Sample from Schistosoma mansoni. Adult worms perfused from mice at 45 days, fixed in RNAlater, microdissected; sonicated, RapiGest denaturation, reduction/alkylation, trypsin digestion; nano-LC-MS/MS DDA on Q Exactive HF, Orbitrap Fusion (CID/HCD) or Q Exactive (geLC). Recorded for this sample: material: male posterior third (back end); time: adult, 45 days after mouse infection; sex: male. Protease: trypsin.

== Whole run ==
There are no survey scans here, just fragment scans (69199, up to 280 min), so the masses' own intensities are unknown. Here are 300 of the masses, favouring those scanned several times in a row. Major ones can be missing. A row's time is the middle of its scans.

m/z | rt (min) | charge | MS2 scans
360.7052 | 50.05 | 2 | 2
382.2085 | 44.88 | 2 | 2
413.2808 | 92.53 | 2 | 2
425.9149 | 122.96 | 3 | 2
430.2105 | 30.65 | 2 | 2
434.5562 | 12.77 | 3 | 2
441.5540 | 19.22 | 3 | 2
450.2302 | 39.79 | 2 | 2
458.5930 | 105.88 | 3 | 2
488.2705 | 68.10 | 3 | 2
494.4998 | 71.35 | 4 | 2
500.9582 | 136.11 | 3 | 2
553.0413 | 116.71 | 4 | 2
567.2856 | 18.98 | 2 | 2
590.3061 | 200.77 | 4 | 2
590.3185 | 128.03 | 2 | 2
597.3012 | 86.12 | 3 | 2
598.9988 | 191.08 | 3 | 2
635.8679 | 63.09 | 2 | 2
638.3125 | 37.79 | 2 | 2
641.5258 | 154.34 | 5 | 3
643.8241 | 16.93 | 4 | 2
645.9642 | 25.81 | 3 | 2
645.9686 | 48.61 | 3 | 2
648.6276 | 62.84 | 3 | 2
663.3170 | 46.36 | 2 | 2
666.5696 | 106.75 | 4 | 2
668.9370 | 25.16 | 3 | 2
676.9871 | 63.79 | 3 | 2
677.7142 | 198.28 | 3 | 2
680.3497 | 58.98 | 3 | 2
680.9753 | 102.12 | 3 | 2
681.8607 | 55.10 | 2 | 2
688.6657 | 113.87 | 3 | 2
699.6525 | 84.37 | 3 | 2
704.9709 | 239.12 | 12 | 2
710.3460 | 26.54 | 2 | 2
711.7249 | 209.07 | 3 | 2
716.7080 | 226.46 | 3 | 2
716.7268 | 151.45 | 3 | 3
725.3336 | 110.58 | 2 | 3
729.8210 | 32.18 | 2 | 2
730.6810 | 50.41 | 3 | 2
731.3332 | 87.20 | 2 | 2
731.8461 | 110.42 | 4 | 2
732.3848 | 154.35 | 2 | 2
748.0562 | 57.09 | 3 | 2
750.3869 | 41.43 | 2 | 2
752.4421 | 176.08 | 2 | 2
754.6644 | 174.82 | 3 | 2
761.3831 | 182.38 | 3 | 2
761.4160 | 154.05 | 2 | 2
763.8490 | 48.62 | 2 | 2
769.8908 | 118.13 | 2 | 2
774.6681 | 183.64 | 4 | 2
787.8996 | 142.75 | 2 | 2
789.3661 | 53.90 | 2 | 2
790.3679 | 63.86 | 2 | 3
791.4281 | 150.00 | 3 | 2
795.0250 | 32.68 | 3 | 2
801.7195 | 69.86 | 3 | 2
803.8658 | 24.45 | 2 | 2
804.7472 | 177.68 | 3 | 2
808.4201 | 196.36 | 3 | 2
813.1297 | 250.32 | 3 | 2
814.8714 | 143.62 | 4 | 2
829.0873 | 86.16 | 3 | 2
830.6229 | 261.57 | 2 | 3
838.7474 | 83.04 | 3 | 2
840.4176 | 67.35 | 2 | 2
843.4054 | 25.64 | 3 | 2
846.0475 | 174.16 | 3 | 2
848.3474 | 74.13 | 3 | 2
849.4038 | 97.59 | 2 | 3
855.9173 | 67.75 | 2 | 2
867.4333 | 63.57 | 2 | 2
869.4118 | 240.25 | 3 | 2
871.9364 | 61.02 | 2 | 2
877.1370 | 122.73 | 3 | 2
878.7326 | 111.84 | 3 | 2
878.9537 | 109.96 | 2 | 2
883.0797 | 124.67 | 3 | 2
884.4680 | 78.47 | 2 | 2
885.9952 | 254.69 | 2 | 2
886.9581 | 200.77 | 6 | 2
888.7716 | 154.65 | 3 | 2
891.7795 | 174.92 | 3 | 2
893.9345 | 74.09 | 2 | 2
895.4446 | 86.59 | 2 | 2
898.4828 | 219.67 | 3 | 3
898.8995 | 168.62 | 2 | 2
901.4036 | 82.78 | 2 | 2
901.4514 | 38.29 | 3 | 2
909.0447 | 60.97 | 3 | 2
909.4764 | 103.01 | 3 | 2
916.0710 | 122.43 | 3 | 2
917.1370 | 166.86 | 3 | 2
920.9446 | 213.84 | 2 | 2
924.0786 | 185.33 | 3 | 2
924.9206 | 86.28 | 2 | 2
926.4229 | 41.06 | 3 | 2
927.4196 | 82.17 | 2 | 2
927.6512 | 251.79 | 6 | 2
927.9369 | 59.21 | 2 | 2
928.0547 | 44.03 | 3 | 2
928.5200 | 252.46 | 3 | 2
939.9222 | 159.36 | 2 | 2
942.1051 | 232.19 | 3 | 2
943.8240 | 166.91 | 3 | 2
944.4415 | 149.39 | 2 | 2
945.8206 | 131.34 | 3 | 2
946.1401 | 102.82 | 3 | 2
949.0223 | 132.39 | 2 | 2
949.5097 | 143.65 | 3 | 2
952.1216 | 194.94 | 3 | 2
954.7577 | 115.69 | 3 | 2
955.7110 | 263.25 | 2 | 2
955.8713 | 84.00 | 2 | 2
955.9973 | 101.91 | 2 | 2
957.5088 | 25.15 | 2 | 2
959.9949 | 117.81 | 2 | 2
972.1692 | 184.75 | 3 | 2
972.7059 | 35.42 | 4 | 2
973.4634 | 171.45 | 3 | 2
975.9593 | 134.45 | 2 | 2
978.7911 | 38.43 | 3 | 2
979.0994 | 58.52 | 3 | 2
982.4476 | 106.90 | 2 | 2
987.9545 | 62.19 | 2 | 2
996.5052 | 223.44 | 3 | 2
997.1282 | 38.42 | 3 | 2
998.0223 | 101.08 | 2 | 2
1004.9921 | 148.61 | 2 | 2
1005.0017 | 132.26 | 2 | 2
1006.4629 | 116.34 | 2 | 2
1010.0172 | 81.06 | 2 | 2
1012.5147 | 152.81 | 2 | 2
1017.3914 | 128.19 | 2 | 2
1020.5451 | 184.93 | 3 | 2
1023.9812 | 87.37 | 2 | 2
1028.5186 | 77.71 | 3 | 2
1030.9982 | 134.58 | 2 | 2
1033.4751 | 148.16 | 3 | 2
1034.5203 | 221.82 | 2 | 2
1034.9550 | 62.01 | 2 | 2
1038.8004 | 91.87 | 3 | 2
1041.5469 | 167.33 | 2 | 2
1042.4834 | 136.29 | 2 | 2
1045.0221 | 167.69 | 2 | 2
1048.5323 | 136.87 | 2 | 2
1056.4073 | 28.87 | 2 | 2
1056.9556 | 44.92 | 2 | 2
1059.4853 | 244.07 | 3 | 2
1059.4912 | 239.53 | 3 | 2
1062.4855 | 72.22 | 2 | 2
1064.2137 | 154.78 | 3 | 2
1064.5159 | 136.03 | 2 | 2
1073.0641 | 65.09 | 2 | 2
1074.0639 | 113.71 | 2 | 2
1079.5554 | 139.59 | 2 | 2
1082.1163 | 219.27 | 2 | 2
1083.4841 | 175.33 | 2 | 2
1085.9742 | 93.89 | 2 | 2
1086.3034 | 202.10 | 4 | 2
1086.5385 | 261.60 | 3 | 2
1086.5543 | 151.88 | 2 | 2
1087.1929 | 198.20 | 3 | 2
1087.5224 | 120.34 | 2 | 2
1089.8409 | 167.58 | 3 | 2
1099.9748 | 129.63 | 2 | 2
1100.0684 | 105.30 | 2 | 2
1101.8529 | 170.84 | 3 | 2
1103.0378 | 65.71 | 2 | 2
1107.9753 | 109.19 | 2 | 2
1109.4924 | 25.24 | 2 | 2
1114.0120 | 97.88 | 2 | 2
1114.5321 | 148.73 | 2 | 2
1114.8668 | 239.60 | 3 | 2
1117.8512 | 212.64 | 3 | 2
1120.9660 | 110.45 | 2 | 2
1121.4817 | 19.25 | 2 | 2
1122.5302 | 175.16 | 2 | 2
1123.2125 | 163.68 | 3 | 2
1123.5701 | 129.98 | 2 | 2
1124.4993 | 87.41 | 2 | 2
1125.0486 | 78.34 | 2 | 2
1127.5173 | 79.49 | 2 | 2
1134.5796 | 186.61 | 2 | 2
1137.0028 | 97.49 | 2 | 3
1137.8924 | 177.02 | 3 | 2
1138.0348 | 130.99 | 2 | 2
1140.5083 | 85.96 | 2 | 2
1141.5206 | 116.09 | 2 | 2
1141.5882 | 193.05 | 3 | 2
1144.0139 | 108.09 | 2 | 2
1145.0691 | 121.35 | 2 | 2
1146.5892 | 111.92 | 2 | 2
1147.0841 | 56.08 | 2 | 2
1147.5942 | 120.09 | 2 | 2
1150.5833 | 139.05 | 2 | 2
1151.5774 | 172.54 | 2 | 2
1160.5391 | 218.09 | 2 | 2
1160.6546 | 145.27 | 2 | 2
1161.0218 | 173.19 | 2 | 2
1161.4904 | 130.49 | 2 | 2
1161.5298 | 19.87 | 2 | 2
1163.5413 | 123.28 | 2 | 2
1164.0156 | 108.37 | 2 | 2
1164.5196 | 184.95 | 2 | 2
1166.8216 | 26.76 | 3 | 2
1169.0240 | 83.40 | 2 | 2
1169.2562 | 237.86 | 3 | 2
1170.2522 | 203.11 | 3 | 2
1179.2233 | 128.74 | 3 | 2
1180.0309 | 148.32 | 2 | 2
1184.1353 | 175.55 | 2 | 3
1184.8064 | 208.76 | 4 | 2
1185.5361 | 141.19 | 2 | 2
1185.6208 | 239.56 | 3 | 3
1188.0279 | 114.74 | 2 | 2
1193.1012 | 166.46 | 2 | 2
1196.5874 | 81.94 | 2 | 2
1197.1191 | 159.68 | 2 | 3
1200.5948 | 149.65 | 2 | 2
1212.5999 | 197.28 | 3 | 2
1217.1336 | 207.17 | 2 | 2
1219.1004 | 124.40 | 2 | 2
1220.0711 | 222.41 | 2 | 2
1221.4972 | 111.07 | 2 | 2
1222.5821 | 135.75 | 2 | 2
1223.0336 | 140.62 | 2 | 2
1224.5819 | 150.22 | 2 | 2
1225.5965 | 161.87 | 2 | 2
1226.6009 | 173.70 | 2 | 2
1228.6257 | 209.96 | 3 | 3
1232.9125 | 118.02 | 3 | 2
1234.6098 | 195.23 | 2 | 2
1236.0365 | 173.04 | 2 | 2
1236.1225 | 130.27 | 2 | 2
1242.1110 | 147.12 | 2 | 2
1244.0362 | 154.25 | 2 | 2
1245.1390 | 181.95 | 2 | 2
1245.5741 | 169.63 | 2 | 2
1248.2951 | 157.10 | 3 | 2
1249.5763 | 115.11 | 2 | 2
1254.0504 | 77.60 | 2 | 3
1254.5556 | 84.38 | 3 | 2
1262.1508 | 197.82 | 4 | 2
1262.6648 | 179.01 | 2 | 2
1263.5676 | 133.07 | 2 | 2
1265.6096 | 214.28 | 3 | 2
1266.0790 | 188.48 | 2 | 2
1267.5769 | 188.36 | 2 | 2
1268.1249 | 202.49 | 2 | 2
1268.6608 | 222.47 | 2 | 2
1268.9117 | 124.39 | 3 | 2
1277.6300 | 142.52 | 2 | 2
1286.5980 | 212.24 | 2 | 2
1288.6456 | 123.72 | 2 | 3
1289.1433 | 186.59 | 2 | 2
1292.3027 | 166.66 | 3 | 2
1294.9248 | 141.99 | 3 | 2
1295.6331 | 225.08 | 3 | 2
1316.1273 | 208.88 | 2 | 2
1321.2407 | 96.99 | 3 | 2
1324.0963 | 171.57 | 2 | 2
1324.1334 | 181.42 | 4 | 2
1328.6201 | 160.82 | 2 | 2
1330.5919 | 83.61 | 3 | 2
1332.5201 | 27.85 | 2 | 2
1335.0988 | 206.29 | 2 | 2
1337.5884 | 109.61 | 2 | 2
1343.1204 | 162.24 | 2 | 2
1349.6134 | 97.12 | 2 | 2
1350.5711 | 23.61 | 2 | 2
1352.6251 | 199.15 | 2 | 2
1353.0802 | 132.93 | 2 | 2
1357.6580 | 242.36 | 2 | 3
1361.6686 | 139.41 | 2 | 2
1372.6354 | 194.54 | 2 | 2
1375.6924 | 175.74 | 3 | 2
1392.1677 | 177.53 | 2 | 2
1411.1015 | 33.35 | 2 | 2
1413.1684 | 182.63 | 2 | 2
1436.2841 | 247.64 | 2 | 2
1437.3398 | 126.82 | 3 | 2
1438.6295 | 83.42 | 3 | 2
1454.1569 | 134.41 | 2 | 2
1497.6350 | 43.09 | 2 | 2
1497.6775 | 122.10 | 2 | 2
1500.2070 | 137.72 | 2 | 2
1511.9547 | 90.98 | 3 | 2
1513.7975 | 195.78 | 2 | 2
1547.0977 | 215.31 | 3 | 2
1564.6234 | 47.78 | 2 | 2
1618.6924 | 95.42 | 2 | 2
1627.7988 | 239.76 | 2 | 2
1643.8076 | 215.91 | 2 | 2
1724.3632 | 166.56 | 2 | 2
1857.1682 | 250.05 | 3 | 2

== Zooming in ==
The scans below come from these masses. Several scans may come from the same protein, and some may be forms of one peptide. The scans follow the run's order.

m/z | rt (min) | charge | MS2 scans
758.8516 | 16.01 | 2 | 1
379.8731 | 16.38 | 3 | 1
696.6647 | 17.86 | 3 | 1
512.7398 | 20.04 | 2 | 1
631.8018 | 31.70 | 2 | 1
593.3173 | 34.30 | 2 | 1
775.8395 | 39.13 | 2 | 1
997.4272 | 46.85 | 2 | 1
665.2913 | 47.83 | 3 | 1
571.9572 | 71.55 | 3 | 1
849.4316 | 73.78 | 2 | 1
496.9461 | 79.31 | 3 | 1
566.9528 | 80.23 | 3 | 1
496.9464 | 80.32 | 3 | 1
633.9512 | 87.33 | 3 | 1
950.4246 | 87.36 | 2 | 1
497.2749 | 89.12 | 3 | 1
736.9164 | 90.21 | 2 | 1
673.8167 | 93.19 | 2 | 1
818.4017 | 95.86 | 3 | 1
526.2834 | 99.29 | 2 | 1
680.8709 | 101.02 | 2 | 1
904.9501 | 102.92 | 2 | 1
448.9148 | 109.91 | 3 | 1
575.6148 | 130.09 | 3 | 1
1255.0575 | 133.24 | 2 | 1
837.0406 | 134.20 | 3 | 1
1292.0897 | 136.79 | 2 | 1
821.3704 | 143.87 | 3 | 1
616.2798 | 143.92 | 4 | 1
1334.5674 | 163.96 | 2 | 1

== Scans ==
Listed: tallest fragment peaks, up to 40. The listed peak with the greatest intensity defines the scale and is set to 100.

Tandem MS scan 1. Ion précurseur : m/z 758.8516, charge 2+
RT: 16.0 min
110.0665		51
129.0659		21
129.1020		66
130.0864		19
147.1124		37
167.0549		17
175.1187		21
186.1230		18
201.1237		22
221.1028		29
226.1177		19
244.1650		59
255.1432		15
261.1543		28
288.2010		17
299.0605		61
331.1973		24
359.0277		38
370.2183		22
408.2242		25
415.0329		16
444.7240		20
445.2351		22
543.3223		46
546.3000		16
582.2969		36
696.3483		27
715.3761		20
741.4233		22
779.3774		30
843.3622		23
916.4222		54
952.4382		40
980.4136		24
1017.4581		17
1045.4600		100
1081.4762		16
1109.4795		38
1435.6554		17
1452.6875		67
Ion assignments: 147.1124 y1, 261.1543 y2, 408.2242 y3, 370.2183 b3, 582.2969 b5, 696.3483 b6, 843.3622 b7, 1109.4795 b9, 129.1020 y1-18, 130.0864 y1-17, 779.3774 b7-64, 186.1230 a2, 1081.4762 a9
Peptide candidates:
1. NVRPDNM(ox)HEFNK (99%)
Protein: Histone deacetylase (HDAC1, A5H658)

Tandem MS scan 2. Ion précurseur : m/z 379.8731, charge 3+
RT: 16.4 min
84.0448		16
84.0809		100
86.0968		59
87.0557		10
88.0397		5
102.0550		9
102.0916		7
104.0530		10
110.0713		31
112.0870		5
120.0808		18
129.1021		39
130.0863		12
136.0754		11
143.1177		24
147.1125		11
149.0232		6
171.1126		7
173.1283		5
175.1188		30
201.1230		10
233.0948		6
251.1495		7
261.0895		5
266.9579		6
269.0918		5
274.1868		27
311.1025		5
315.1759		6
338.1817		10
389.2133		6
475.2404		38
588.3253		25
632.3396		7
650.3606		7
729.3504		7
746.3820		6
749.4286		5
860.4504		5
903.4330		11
Ion assignments: 147.1125 y1, 650.3606 y5, 749.4286 y6, 129.1021 y1-18, 130.0863 y1-17, 632.3396 y5-18, 860.4504 y7-18, 84.0448 Imm-E-18, 84.0809 Imm-K-17, 102.0550 Imm-E, 104.0530 Imm-M, 112.0870 Imm-R-17, 136.0754 Imm-Y
Peptide candidates:
1. KMEVYRPSK (90%)
Protein: Histone deacetylase (HDAC1, A5H658)

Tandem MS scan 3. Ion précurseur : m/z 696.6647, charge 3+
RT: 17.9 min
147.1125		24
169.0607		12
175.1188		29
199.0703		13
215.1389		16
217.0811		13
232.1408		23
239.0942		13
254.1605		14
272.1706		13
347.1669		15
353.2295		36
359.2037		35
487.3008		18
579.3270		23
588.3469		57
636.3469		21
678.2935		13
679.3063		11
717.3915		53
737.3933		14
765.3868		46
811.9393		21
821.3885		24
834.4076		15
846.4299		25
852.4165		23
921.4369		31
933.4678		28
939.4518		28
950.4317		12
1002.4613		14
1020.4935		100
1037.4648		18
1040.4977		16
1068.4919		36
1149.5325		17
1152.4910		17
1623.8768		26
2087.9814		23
Ion assignments: 175.1188 y1, 272.1706 y2, 359.2037 y3, 487.3008 y4, 588.3469 y5, 717.3915 y6, 846.4299 y7, 933.4678 y8, 1020.4935 y9, 1149.5325 y10, 254.1605 b2, 353.2295 b3, 579.3270 b5, 636.3469 b6, 765.3868 b7, 852.4165 b8, 939.4518 b9, 1068.4919 b10, 834.4076 b8-18, 921.4369 b9-18, 737.3933 a7, 1040.4977 a10, 2087.9814 precursor, 199.0703 internal-ES-18, 217.0811 internal-ES
Peptide candidates:
1. RPVPEGESSESSEETKSPR (99%)
Protein: LTD domain-containing protein (A0A5K4FB57)

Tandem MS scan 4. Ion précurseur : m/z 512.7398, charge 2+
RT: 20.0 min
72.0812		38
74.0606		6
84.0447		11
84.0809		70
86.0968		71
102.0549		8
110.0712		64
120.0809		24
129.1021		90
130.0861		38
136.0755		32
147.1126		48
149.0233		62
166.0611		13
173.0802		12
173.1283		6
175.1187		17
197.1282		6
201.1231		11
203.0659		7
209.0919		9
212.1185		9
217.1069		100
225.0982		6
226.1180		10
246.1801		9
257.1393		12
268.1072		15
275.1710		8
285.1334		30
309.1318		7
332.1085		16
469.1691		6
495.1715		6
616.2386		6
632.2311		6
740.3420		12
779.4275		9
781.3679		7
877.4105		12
Ion assignments: 147.1126 y1, 246.1801 y2, 740.3420 y6, 877.4105 y7, 285.1334 b2, 616.2386 b5, 129.1021 y1-18, 130.0861 y1-17, 257.1393 a2, 332.1085 internal-SDE, 469.1691 internal-HSDE, 495.1715 internal-SDEY, 72.0812 Imm-V, 84.0447 Imm-E-18, 84.0809 Imm-K-17, 102.0549 Imm-E, 110.0712 Imm-H, 120.0809 Imm-F, 136.0755 Imm-Y
Peptide candidates:
1. FHSDEYVK (99%)
Protein: Histone deacetylase (HDAC1, A5H658)

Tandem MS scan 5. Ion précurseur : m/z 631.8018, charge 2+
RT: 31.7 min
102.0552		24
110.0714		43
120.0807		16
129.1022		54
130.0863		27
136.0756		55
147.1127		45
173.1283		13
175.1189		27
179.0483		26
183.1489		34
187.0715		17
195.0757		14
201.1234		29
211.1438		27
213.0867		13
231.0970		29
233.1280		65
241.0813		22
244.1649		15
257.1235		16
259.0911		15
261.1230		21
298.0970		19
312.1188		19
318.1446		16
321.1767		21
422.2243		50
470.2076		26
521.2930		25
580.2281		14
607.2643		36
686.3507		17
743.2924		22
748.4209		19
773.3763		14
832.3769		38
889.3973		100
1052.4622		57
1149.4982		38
Ion assignments: 147.1127 y1, 470.2076 y3, 607.2643 y4, 832.3769 y6, 889.3973 y7, 1052.4622 y8, 211.1438 b2, 129.1022 y1-18, 130.0863 y1-17, 183.1489 a2, 233.1280 internal-PY-28, 261.1230 internal-PY, 298.0970 internal-HC(cam), 318.1446 internal-PYG, 110.0714 Imm-H, 136.0756 Imm-Y
Peptide candidates:
1. LPYGPQHC(cam)YK (99%)
Protein: DUF3421 domain-containing protein (G4V7P2)

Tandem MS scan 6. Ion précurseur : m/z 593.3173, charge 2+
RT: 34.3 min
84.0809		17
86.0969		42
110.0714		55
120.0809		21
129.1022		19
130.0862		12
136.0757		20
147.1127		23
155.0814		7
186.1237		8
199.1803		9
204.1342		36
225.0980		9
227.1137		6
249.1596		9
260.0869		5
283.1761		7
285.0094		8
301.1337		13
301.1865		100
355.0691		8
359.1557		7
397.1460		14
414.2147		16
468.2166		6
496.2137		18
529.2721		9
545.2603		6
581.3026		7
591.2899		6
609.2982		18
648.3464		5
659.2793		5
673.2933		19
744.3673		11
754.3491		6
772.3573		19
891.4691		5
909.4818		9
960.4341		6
Ion assignments: 147.1127 y1, 204.1342 y2, 301.1865 y3, 909.4818 y9, 414.2147 b3, 673.2933 b6, 772.3573 b7, 129.1022 y1-18, 130.0862 y1-17, 186.1237 y2-18, 283.1761 y3-18, 891.4691 y9-18, 754.3491 b7-18, 249.1596 a2, 744.3673 a7, 155.0814 internal-PG, 225.0980 internal-HS, 260.0869 internal-SGD, 359.1557 internal-SGDV, 397.1460 internal-HSGD, 84.0809 Imm-K-17, 86.0969 Imm-L/I, 110.0714 Imm-H, 136.0757 Imm-Y
Peptide candidates:
1. IYHSGDVIPGK (99%)
Protein: DUF3421 domain-containing protein (G4V7P2)

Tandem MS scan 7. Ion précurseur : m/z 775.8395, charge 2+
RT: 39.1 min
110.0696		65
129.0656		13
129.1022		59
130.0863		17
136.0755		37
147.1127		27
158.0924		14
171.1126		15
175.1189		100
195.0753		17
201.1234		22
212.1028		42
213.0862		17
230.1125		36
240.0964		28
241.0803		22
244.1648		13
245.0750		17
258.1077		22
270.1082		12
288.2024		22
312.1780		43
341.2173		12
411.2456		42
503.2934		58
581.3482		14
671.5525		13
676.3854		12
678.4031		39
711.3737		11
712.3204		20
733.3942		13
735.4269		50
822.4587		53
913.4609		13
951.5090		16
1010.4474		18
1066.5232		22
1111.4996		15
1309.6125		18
Ion assignments: nothing assigned
Peptide candidates: no reliable match

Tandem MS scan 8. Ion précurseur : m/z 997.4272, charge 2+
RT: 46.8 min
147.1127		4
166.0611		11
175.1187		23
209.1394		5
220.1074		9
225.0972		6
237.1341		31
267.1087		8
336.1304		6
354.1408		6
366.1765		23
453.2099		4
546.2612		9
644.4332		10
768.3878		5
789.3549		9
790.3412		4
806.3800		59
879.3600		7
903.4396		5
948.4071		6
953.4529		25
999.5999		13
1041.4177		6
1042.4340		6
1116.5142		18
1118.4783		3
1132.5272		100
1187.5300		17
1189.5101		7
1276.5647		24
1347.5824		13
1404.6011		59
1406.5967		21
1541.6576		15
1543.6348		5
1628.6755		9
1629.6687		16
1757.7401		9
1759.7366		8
Ion assignments: 175.1187 y1, 546.2612 y5, 806.3800 y7, 953.4529 y8, 1116.5142 y9, 1187.5300 y10, 1347.5824 y11, 1404.6011 y12, 1541.6576 y13, 1628.6755 y14, 1757.7401 y15, 879.3600 y15^2, 237.1341 b2, 366.1765 b3, 453.2099 b4, 1041.4177 b9, 789.3549 y7-17, 209.1394 a2, 225.0972 internal-SH, 267.1087 internal-HE, 336.1304 internal-HES-18, 354.1408 internal-HES, 1629.6687 y14 isotope
Peptide candidates:
1. VHESHGC(cam)AYFPYGGQER (90%)
Protein: DUF3421 domain-containing protein (G4V7P2)

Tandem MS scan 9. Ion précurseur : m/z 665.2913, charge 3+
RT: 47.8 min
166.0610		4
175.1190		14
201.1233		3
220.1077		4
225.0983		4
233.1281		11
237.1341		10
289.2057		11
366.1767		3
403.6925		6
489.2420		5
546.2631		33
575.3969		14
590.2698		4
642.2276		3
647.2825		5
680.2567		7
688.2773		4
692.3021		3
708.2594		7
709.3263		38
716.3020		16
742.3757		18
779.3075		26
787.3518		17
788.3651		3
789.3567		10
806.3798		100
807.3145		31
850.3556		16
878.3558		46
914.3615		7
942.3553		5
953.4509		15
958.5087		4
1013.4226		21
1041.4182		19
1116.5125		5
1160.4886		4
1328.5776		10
The same neutral mass as scan 8, in a different charge state. The peaks in common include scan 8's b2, b3, b9, y1, y5, y7, y8 and y9.
Ion assignments: 175.1190 y1, 489.2420 y4, 546.2631 y5, 709.3263 y6, 806.3798 y7, 403.6925 y7^2, 953.4509 y8, 1116.5125 y9, 237.1341 b2, 366.1767 b3, 590.2698 b5, 647.2825 b6, 807.3145 b7, 878.3558 b8, 1041.4182 b9, 692.3021 y6-17, 788.3651 y7-18, 789.3567 y7-17, 1013.4226 a9, 225.0983 internal-SH
Peptide candidates:
1. VHESHGC(cam)AYFPYGGQER (99%)
Protein: DUF3421 domain-containing protein (G4V7P2)

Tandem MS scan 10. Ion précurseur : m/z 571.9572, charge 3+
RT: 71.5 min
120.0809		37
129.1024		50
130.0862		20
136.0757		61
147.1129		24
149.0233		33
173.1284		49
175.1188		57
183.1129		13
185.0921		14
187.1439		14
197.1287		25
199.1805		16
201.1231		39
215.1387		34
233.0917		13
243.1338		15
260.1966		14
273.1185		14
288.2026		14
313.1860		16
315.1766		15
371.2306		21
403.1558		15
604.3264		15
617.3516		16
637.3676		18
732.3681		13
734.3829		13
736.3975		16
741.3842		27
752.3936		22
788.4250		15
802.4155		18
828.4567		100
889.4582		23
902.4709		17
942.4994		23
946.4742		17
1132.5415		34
Ion assignments: nothing assigned
Peptide candidates: none found

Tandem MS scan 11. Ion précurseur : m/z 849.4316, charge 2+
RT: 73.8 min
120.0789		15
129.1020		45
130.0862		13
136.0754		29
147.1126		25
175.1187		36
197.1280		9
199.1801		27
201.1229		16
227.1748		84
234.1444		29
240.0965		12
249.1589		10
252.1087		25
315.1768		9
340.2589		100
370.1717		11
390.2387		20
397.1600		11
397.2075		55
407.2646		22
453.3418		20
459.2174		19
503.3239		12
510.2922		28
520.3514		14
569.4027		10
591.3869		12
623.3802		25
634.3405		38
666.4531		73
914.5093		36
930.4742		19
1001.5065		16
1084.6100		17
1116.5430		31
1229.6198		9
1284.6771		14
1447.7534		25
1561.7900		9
Ion assignments: 175.1187 y1, 930.4742 y8, 1001.5065 y9, 1116.5430 y10, 1229.6198 y11, 197.1280 b2, 136.0754 Imm-Y
Peptide candidates:
1. VPSNAIDAGHDVYIAR (90%)
Protein: DUF3421 domain-containing protein (G4V7P2)

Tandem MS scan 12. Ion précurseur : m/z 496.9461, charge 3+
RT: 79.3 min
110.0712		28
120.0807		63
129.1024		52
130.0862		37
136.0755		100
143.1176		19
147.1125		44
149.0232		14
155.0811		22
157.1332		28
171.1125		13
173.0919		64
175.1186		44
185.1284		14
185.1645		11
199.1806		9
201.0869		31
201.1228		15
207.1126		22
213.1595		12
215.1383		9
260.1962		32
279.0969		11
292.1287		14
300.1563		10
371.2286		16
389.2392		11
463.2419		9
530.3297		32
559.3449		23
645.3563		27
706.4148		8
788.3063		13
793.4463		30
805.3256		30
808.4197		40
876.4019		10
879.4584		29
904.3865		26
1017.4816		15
Ion assignments: 147.1125 y1, 260.1962 y2, 805.3256 b6, 904.3865 b7, 1017.4816 b8, 129.1024 y1-18, 130.0862 y1-17, 463.2419 b4-64, 788.3063 b6-17, 876.4019 a7, 110.0712 Imm-H, 136.0755 Imm-Y
Peptide candidates:
1. KM(ox)NHYDVLVLIK (90%)
Protein: DUF3421 domain-containing protein (G4V7P2)
Another precursor seems to contribute: LAYDIIER/2 at m/z 496.77, with 175.1186 y1, 185.1284 b2, 530.3297 y4, 645.3563 y5, 808.4197 y6, 879.4584 y7

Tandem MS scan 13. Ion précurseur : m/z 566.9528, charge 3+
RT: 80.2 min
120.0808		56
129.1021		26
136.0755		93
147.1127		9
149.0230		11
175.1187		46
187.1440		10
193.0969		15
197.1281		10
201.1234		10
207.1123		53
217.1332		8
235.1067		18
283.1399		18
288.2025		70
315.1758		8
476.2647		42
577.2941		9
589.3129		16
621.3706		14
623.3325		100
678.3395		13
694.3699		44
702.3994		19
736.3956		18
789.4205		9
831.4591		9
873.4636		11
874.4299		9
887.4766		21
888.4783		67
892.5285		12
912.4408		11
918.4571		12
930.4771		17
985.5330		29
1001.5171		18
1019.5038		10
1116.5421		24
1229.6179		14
Against scan 11, the neutral mass is about 0.99 Da heavier. Recurring here: scan 11's b2, y1, y8, y9, y10 and y11.
Ion assignments: 175.1187 y1, 621.3706 y5, 736.3956 y6, 873.4636 y7, 930.4771 y8, 1001.5171 y9, 1116.5421 y10, 1229.6179 y11, 197.1281 b2, 136.0755 Imm-Y
Peptide candidates:
1. VPSN(deam)AIDAGHDVYIAR (85%)
2. VPSNAIDAGHDVYIAR picked at isotope +1 (10%)
Deamidation and a 13C precursor both add about 1 Da.
Protein: DUF3421 domain-containing protein (G4V7P2)

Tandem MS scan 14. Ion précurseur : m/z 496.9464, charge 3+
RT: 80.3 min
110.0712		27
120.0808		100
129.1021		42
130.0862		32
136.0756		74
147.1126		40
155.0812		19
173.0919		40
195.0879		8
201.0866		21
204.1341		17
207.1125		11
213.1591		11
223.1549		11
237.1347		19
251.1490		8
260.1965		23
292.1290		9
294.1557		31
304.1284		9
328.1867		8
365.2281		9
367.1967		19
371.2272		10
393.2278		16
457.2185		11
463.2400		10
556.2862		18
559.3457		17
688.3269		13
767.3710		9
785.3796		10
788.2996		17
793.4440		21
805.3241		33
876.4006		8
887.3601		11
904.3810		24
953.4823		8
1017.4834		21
The same precursor as scan 12. Recurring here: scan 12's b6, b7, b8, y1 and y2.
Ion assignments: 147.1126 y1, 260.1965 y2, 805.3241 b6, 904.3810 b7, 1017.4834 b8, 129.1021 y1-18, 130.0862 y1-17, 463.2400 b4-64, 788.2996 b6-17, 887.3601 b7-17, 953.4823 b8-64, 876.4006 a7, 328.1867 internal-DVL, 110.0712 Imm-H, 136.0756 Imm-Y
Peptide candidates:
1. KM(ox)NHYDVLVLIK (90%)
Protein: DUF3421 domain-containing protein (G4V7P2)
Another precursor seems to contribute: VHGVYFPGTYYGK/3 at m/z 496.58, with 204.1341 y2, 237.1347 b2, 294.1557 b3, 367.1967 y3, 556.2862 b5, 688.3269 y6, 785.3796 y7

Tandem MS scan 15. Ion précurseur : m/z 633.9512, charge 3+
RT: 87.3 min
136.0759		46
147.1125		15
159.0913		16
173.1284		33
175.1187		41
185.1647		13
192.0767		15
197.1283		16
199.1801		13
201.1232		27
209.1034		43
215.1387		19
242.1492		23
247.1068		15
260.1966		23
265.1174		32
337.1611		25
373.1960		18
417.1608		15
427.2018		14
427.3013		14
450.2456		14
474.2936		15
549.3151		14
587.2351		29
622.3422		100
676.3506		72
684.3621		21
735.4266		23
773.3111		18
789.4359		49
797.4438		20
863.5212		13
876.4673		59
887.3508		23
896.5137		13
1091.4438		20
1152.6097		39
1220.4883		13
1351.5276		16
Ion assignments: 175.1187 y1, 427.2018 y3, 587.2351 y4, 773.3111 y5, 887.3508 y6, 1091.4438 y8, 1220.4883 y9, 1351.5276 y10, 209.1034 b2, 337.1611 b3, 450.2456 b4, 549.3151 b5, 159.0913 Imm-W
Peptide candidates:
1. AHQLVMEGFNWC(cam)HDR (99%)
Protein: Serine/threonine-protein phosphatase (C1LZY9)
Another precursor seems to contribute: EYLQLVSSDKLPVNHR/3 at m/z 633.34, with 622.3422 y5, 735.4266 y6, 863.5212 y7, 1152.6097 y10

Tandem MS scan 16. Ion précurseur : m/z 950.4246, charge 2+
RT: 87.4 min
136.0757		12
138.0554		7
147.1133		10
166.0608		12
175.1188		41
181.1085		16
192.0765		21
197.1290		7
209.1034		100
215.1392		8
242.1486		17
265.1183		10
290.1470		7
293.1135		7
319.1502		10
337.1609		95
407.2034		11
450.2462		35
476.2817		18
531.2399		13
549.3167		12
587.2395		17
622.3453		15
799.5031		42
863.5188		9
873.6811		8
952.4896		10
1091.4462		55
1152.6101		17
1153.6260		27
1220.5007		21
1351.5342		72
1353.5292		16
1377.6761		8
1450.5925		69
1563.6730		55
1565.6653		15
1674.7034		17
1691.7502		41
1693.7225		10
Same neutral mass as scan 15, at another charge and at about the same time. Shared peaks include that scan's b3, b4, b5, y1, y4, y8, y9 and y10.
Ion assignments: 175.1188 y1, 290.1470 y2, 587.2395 y4, 1091.4462 y8, 1220.5007 y9, 1351.5342 y10, 1450.5925 y11, 1563.6730 y12, 1691.7502 y13, 209.1034 b2, 337.1609 b3, 450.2462 b4, 549.3167 b5, 1674.7034 y13-17, 319.1502 b3-18, 181.1085 a2, 242.1486 internal-QL
Peptide candidates:
1. AHQLVMEGFNWC(cam)HDR (99%)
Protein: Serine/threonine-protein phosphatase (C1LZY9)

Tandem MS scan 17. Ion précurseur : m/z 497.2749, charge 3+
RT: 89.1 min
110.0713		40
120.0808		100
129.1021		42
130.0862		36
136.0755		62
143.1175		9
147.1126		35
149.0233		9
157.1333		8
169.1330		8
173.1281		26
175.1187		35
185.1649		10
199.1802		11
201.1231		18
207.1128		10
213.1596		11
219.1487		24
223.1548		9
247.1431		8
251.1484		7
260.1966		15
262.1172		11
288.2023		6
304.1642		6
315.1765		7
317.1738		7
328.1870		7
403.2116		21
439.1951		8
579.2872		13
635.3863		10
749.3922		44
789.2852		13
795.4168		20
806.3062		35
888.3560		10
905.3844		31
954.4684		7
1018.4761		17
Relative to scan 14, the neutral mass is about 0.99 Da heavier. Shared peaks include scan 14's y1 and y2. Shifted by that mass: that scan's b6 to 806.3062, b7 to 905.3844, b8 to 1018.4761.
Ion assignments: 147.1126 y1, 260.1966 y2, 806.3062 b6, 905.3844 b7, 1018.4761 b8, 129.1021 y1-18, 130.0862 y1-17, 789.2852 b6-17, 888.3560 b7-17, 954.4684 b8-64, 328.1870 internal-DVL, 110.0713 Imm-H, 136.0755 Imm-Y
Peptide candidates:
1. KM(ox)N(deam)HYDVLVLIK (75%)
2. anything else (25%)
Protein: DUF3421 domain-containing protein (G4V7P2), if the peptide is right

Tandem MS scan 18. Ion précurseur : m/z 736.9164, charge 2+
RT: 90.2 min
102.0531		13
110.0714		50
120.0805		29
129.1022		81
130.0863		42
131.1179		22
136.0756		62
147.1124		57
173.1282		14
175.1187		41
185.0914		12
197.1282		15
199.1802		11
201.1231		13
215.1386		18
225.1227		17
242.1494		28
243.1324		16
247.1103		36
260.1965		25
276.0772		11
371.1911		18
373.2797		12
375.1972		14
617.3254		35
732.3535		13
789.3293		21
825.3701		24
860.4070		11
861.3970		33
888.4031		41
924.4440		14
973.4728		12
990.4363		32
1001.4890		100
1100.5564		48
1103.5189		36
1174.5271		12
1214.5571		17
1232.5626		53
Compared with scan 12, this peptide measures about 16.00 Da lighter. Shared peaks include scan 12's y1 and y2. Shifted by that mass: scan 12's b6 to 789.3293, b7 to 888.4031, b8 to 1001.4890.
Ion assignments: 147.1124 y1, 260.1965 y2, 373.2797 y3, 789.3293 b6, 888.4031 b7, 1001.4890 b8, 1100.5564 b9, 129.1022 y1-18, 130.0863 y1-17, 860.4070 a7, 110.0714 Imm-H, 136.0756 Imm-Y
Peptide candidates:
1. KMNHYDVLVLIK (99%)
Protein: DUF3421 domain-containing protein (G4V7P2)
Another precursor seems to contribute: IQELEEDLEAER/2 at m/z 737.36, with 175.1187 y1, 242.1494 b2, 371.1911 b3, 375.1972 y3, 617.3254 y5, 732.3535 y6, 861.3970 y7, 990.4363 y8, 1103.5189 y9, 1232.5626 y10

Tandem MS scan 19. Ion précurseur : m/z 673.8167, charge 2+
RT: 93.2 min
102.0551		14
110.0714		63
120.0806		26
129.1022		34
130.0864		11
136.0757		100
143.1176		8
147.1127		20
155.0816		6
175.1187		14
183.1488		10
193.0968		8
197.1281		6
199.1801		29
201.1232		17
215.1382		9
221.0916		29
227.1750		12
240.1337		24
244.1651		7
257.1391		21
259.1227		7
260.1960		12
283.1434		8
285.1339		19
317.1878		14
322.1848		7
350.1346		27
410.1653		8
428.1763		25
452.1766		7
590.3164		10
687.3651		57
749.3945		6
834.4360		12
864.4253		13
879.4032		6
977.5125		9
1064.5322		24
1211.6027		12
Ion assignments: 147.1127 y1, 260.1960 y2, 590.3164 y6, 687.3651 y7, 834.4360 y8, 221.0916 b2, 350.1346 b3, 129.1022 y1-18, 130.0864 y1-17, 193.0968 a2, 155.0816 internal-PG, 428.1763 internal-PGTGD, 102.0551 Imm-E, 120.0806 Imm-F, 136.0757 Imm-Y
Peptide candidates:
1. YGEYFPGTGDLK (99%)
Protein: Histone deacetylase (HDAC1, A5H658)

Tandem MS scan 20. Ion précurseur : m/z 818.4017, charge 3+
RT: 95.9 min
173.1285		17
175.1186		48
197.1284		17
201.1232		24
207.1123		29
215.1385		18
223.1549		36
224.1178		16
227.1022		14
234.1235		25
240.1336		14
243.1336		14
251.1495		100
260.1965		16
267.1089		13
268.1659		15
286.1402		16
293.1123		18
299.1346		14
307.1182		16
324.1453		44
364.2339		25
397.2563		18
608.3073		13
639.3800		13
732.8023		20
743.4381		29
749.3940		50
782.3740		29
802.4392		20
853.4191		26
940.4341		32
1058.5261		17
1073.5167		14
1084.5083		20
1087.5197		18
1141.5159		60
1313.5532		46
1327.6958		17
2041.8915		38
Ion assignments: 260.1965 y2, 397.2563 y3, 639.3800 y5, 802.4392 y6, 251.1495 b2, 364.2339 b3, 749.3940 b7, 223.1549 a2, 299.1346 internal-PSN
Peptide candidates:
1. LHISPSNMANQNTNEYLEHIK (90%)
Protein: Histone deacetylase (HDAC1, A5H658)

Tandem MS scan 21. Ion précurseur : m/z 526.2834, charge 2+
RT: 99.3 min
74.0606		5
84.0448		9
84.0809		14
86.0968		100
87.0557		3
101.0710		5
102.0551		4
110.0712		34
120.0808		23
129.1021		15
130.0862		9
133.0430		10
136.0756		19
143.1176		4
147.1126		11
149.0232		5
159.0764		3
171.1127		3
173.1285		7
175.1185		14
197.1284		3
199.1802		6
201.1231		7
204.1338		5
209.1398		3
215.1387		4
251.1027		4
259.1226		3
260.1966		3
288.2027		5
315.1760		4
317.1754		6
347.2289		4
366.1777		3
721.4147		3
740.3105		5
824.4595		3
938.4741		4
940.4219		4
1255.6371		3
Ion assignments: 147.1126 y1, 260.1966 y2, 347.2289 y3, 938.4741 y8, 171.1127 b2, 129.1021 y1-18, 130.0862 y1-17, 143.1176 a2, 173.1285 internal-LS-28, 201.1231 internal-LS, 84.0809 Imm-K-17, 86.0968 Imm-L/I, 87.0557 Imm-N, 120.0808 Imm-F, 133.0430 Imm-C(cam)
Peptide candidates:
1. LGC(cam)FNLSLK (99%)
Protein: Histone deacetylase (HDAC1, A5H658)

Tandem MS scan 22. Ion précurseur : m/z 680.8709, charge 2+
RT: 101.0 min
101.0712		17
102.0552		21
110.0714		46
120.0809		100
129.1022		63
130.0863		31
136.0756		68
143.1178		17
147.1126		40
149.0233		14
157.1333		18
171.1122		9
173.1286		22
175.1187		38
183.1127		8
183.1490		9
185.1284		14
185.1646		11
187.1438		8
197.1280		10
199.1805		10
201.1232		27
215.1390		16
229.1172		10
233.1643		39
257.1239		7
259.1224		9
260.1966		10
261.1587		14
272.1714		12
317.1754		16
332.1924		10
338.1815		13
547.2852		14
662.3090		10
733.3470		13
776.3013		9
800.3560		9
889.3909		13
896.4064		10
Relative to scan 12, this peptide measures about 128.09 Da lighter. Recurring here: that scan's y1 and y2. Shifted by that mass: that scan's b7 to 776.3013 (b6 here), b8 to 889.3909 (b7 here).
Ion assignments: 147.1126 y1, 260.1966 y2, 776.3013 b6, 889.3909 b7, 129.1022 y1-18, 130.0863 y1-17, 110.0714 Imm-H, 136.0756 Imm-Y
Peptide candidates:
1. M(ox)NHYDVLVLIK (90%)
Protein: DUF3421 domain-containing protein (G4V7P2)
Another precursor seems to contribute: FLGFYADGSAGQK/2 at m/z 680.83, with 261.1587 b2, 332.1924 y3, 547.2852 y6, 662.3090 y7, 733.3470 y8, 896.4064 y9

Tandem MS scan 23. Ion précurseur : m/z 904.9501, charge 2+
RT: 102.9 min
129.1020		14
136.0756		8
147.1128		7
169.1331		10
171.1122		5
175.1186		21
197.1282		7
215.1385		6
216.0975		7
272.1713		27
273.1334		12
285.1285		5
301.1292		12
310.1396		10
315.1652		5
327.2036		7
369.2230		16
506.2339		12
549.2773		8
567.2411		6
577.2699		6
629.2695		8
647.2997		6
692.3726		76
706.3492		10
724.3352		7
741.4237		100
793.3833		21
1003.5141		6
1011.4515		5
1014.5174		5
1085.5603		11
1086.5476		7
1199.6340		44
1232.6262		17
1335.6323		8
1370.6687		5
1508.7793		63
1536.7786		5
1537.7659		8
Ion assignments: 175.1186 y1, 741.4237 y7, 1014.5174 y10, 1085.5603 y11, 1232.6262 y12, 577.2699 b6, 724.3352 b7, 216.0975 a3, 549.2773 a6
Peptide candidates:
1. ADGPVHFASADPGEGLLR (90%)
Protein: LTD domain-containing protein (A0A5K4FB57)

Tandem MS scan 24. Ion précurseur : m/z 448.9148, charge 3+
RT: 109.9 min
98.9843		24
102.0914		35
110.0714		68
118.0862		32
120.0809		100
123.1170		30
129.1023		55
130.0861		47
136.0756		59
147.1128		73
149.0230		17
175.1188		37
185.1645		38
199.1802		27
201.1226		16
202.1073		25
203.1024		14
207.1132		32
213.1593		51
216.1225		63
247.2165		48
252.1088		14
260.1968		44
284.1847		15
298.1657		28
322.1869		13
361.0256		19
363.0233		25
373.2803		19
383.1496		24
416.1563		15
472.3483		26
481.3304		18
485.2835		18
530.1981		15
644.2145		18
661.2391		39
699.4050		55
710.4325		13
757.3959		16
Relative to scan 18, the neutral mass is about 128.10 Da lighter. The peaks in common include that scan's y1, y2 and y3. Moved by the same mass: scan 18's b6 to 661.2391 (b5 here).
Ion assignments: 147.1128 y1, 260.1968 y2, 373.2803 y3, 472.3483 y4, 383.1496 b3, 661.2391 b5, 129.1023 y1-18, 130.0861 y1-17, 644.2145 b5-17, 416.1563 internal-HYD, 530.1981 internal-NHYD, 110.0714 Imm-H, 136.0756 Imm-Y
Peptide candidates:
1. MNHYDVLVLIK (99%)
Protein: DUF3421 domain-containing protein (G4V7P2)

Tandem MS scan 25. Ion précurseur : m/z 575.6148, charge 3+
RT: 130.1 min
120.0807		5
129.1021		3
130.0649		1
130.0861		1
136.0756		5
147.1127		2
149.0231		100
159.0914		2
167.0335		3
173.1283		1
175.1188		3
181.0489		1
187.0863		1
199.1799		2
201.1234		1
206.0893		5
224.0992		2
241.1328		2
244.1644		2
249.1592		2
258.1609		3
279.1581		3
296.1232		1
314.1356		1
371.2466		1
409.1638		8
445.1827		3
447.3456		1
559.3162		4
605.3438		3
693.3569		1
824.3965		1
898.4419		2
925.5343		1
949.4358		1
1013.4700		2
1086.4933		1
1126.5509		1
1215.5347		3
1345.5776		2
Ion assignments: 147.1127 y1, 898.4419 y7, 1013.4700 y8, 1126.5509 y9, 129.1021 y1-18, 130.0861 y1-17, 258.1609 a2, 120.0807 Imm-F, 159.0914 Imm-W
Peptide candidates:
1. WVPSEIDFADRFDK (90%)
Protein: Transmembrane 9 superfamily member (A0A5K4F5T6)

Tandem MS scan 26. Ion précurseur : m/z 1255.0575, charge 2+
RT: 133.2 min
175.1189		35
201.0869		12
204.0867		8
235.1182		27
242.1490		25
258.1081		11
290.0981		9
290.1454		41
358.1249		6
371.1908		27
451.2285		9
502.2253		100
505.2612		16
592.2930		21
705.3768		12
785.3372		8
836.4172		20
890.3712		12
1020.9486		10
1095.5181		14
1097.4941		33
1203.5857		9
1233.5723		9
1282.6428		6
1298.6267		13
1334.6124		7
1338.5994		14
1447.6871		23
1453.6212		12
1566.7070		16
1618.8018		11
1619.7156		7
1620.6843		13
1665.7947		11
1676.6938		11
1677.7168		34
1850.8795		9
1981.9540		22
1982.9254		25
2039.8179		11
Ion assignments: 175.1189 y1, 290.1454 y2, 502.2253 y4, 890.3712 y7, 1676.6938 y14, 242.1490 b2, 371.1908 b3
Peptide candidates:
1. IQEVPHEGPMC(cam)DLLWSDPDDR (90%)
Protein: Serine/threonine-protein phosphatase (C1LZY9)

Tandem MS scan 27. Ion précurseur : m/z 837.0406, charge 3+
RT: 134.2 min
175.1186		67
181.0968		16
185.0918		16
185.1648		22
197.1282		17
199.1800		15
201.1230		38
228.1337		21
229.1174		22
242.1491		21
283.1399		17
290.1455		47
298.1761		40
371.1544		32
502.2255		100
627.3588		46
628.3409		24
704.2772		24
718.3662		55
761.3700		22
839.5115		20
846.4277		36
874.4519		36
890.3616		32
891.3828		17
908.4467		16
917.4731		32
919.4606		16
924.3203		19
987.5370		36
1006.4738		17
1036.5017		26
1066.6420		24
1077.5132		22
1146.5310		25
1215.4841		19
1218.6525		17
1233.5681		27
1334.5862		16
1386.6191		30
Same neutral mass as scan 26, at another charge. The peaks in common include scan 26's b2, y1, y2, y4 and y7.
Ion assignments: 175.1186 y1, 290.1455 y2, 502.2255 y4, 704.2772 y6, 890.3616 y7, 242.1491 b2
Peptide candidates:
1. IQEVPHEGPMC(cam)DLLWSDPDDR (90%)
Protein: Serine/threonine-protein phosphatase (C1LZY9)

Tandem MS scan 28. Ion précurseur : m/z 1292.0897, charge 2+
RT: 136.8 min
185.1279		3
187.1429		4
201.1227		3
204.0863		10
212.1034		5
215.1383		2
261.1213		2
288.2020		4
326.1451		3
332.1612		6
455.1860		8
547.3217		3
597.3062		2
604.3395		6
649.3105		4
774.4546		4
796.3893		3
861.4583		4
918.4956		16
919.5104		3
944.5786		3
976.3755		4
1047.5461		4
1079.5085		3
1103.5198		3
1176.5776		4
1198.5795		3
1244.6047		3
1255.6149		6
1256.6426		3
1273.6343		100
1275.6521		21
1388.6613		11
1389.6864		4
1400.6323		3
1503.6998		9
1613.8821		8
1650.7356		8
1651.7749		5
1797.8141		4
Ion assignments: 288.2020 y2, 547.3217 y5, 604.3395 y6, 774.4546 y8, 918.4956 y10, 1047.5461 y11, 1176.5776 y12, 1273.6343 y13, 1388.6613 y14, 1503.6998 y15, 1650.7356 y16, 1797.8141 y17, 185.1279 b2, 332.1612 b3, 1255.6149 y13-18, 187.1429 internal-TL-28, 212.1034 internal-PN, 215.1383 internal-TL, 326.1451 internal-PNN, 455.1860 internal-PNNE
Peptide candidates:
1. AIM(ox)PNNEFFDDPEEGSGLGGTTLR (99%)
Protein: Histone deacetylase (HDAC1, A5H658)

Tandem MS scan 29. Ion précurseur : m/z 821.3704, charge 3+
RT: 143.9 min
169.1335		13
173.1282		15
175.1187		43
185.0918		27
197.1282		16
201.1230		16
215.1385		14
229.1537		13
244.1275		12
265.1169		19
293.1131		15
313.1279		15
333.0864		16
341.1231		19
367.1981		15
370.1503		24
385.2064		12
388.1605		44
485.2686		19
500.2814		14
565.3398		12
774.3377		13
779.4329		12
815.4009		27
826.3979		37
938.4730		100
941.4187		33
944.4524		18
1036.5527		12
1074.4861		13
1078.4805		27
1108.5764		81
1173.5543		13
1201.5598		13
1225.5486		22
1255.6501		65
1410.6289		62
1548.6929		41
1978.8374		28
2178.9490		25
Ion assignments: 175.1187 y1, 826.3979 y6, 941.4187 y7, 1078.4805 y8, 1225.5486 y9, 1410.6289 y11, 1978.8374 y16, 2178.9490 y18, 185.0918 b2, 385.2064 b4, 367.1981 b4-18, 333.0864 internal-C(cam)GD
Peptide candidates:
1. SPVTVC(cam)GDVHGQFHDMMELFR (99%)
Protein: Serine/threonine-protein phosphatase (C1LZY9)

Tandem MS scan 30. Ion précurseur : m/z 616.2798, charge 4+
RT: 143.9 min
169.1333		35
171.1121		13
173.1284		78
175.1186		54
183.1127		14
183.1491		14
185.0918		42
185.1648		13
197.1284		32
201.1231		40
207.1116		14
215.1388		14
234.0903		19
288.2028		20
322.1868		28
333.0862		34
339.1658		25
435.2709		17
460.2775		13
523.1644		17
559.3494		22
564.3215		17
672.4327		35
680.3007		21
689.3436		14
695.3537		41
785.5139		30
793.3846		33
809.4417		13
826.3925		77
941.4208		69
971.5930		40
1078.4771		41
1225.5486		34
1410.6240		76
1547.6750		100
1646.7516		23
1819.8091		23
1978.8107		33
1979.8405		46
The same neutral mass as scan 29, at another charge and at about the same time. The peaks in common include scan 29's b2, y1, y6, y7, y8, y9 and y11.
Ion assignments: 175.1186 y1, 322.1868 y2, 435.2709 y3, 695.3537 y5, 826.3925 y6, 941.4208 y7, 1078.4771 y8, 1225.5486 y9, 1410.6240 y11, 1547.6750 y12, 1646.7516 y13, 185.0918 b2, 169.1333 internal-PV-28, 173.1284 internal-VT-28, 183.1127 internal-VT-18, 197.1284 internal-PV, 201.1231 internal-VT, 333.0862 internal-C(cam)GD
Peptide candidates:
1. SPVTVC(cam)GDVHGQFHDMMELFR (99%)
Protein: Serine/threonine-protein phosphatase (C1LZY9)

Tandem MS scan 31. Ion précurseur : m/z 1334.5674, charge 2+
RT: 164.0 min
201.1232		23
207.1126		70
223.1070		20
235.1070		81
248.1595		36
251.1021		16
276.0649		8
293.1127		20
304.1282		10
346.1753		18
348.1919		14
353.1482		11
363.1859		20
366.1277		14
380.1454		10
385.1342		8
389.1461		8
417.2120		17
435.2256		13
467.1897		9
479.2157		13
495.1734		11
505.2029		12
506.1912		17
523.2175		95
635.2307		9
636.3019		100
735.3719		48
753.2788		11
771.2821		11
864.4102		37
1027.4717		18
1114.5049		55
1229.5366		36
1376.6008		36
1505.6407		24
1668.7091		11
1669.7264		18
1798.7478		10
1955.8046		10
Ion assignments: 248.1595 y2, 363.1859 y3, 523.2175 y4, 636.3019 y5, 735.3719 y6, 864.4102 y7, 1027.4717 y8, 1114.5049 y9, 1229.5366 y10, 1376.6008 y11, 1505.6407 y12, 1668.7091 y13, 1955.8046 y16, 235.1070 b2, 348.1919 b3, 435.2256 b4, 505.2029 y4-18, 506.1912 y4-17, 417.2120 b4-18, 207.1126 a2, 201.1232 internal-IS, 223.1070 internal-SY-28, 251.1021 internal-SY, 276.0649 internal-C(cam)D, 293.1127 internal-EY, 366.1277 internal-SYD, 380.1454 internal-SYE, 389.1461 internal-LC(cam)D, 479.2157 internal-ISYD, 495.1734 internal-DSYE, 1669.7264 y13 isotope
Peptide candidates:
1. AYISYDGTEYEFDSYEVLC(cam)DTK (99%)
Protein: DUF3421 domain-containing protein (G4V7P2)

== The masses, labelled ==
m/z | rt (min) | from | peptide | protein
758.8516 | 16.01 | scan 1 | NVRPDNM(ox)HEFNK | HDAC1
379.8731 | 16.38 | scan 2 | KMEVYRPSK | HDAC1
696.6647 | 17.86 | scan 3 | RPVPEGESSESSEETKSPR | LTD domain-containing protein (A0A5K4FB57)
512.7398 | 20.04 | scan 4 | FHSDEYVK | HDAC1
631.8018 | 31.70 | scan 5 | LPYGPQHC(cam)YK | DUF3421 domain-containing protein (G4V7P2)
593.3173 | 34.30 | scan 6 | IYHSGDVIPGK | DUF3421 domain-containing protein (G4V7P2)
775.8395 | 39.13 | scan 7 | unassigned | -
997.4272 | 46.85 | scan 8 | VHESHGC(cam)AYFPYGGQER | DUF3421 domain-containing protein (G4V7P2)
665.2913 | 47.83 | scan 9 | VHESHGC(cam)AYFPYGGQER | DUF3421 domain-containing protein (G4V7P2)
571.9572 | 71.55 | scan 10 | unassigned | -
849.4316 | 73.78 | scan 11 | VPSNAIDAGHDVYIAR | DUF3421 domain-containing protein (G4V7P2)
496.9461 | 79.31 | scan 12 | KM(ox)NHYDVLVLIK | DUF3421 domain-containing protein (G4V7P2)
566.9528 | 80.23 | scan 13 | VPSN(deam)AIDAGHDVYIAR | DUF3421 domain-containing protein (G4V7P2)
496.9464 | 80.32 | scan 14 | KM(ox)NHYDVLVLIK | DUF3421 domain-containing protein (G4V7P2)
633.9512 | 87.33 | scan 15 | AHQLVMEGFNWC(cam)HDR | Serine/threonine-protein phosphatase (C1LZY9)
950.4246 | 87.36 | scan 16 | AHQLVMEGFNWC(cam)HDR | Serine/threonine-protein phosphatase (C1LZY9)
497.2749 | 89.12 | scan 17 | KM(ox)N(deam)HYDVLVLIK (uncertain) | DUF3421 domain-containing protein (G4V7P2), if the peptide is right
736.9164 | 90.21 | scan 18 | KMNHYDVLVLIK | DUF3421 domain-containing protein (G4V7P2)
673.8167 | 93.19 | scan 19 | YGEYFPGTGDLK | HDAC1
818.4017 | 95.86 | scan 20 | LHISPSNMANQNTNEYLEHIK | HDAC1
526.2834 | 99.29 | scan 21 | LGC(cam)FNLSLK | HDAC1
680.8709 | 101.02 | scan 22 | M(ox)NHYDVLVLIK | DUF3421 domain-containing protein (G4V7P2)
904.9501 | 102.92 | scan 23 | ADGPVHFASADPGEGLLR | LTD domain-containing protein (A0A5K4FB57)
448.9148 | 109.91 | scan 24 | MNHYDVLVLIK | DUF3421 domain-containing protein (G4V7P2)
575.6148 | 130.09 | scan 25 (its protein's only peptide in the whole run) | WVPSEIDFADRFDK | Transmembrane 9 superfamily member (A0A5K4F5T6) (rests on one peptide)
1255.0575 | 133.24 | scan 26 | IQEVPHEGPMC(cam)DLLWSDPDDR | Serine/threonine-protein phosphatase (C1LZY9)
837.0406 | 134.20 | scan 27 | IQEVPHEGPMC(cam)DLLWSDPDDR | Serine/threonine-protein phosphatase (C1LZY9)
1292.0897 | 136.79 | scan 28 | AIM(ox)PNNEFFDDPEEGSGLGGTTLR | HDAC1
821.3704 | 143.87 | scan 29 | SPVTVC(cam)GDVHGQFHDMMELFR | Serine/threonine-protein phosphatase (C1LZY9)
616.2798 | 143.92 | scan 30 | SPVTVC(cam)GDVHGQFHDMMELFR | Serine/threonine-protein phosphatase (C1LZY9)
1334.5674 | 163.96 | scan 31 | AYISYDGTEYEFDSYEVLC(cam)DTK | DUF3421 domain-containing protein (G4V7P2)

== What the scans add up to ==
- Scans 1, 2, 4, 19, 20, 21 and 28: 7 peptides of Histone deacetylase (HDAC1, A5H658). These scans cover residues 48-56, 65-72, 76-87, 199-210, 269-277, 341-361 and 414-437 of its 517 residues.
- Scans 3 and 23: 2 peptides of LTD domain-containing protein (A0A5K4FB57). These scans cover residues 16-34 and 505-522 of its 739 residues.
- Scans 5, 6, 8, 9, 11, 12, 13, 14, 18, 22, 24 and 31: 7 peptides of DUF3421 domain-containing protein (G4V7P2). These scans cover residues 22-48, 56-87 and 128-156 of its 156 residues. Scan 17 may belong here too.
- Scans 15, 16, 26, 27, 29 and 30: 3 peptides of Serine/threonine-protein phosphatase (C1LZY9). These scans cover residues 52-72, 188-208 and 242-256 of its 311 residues.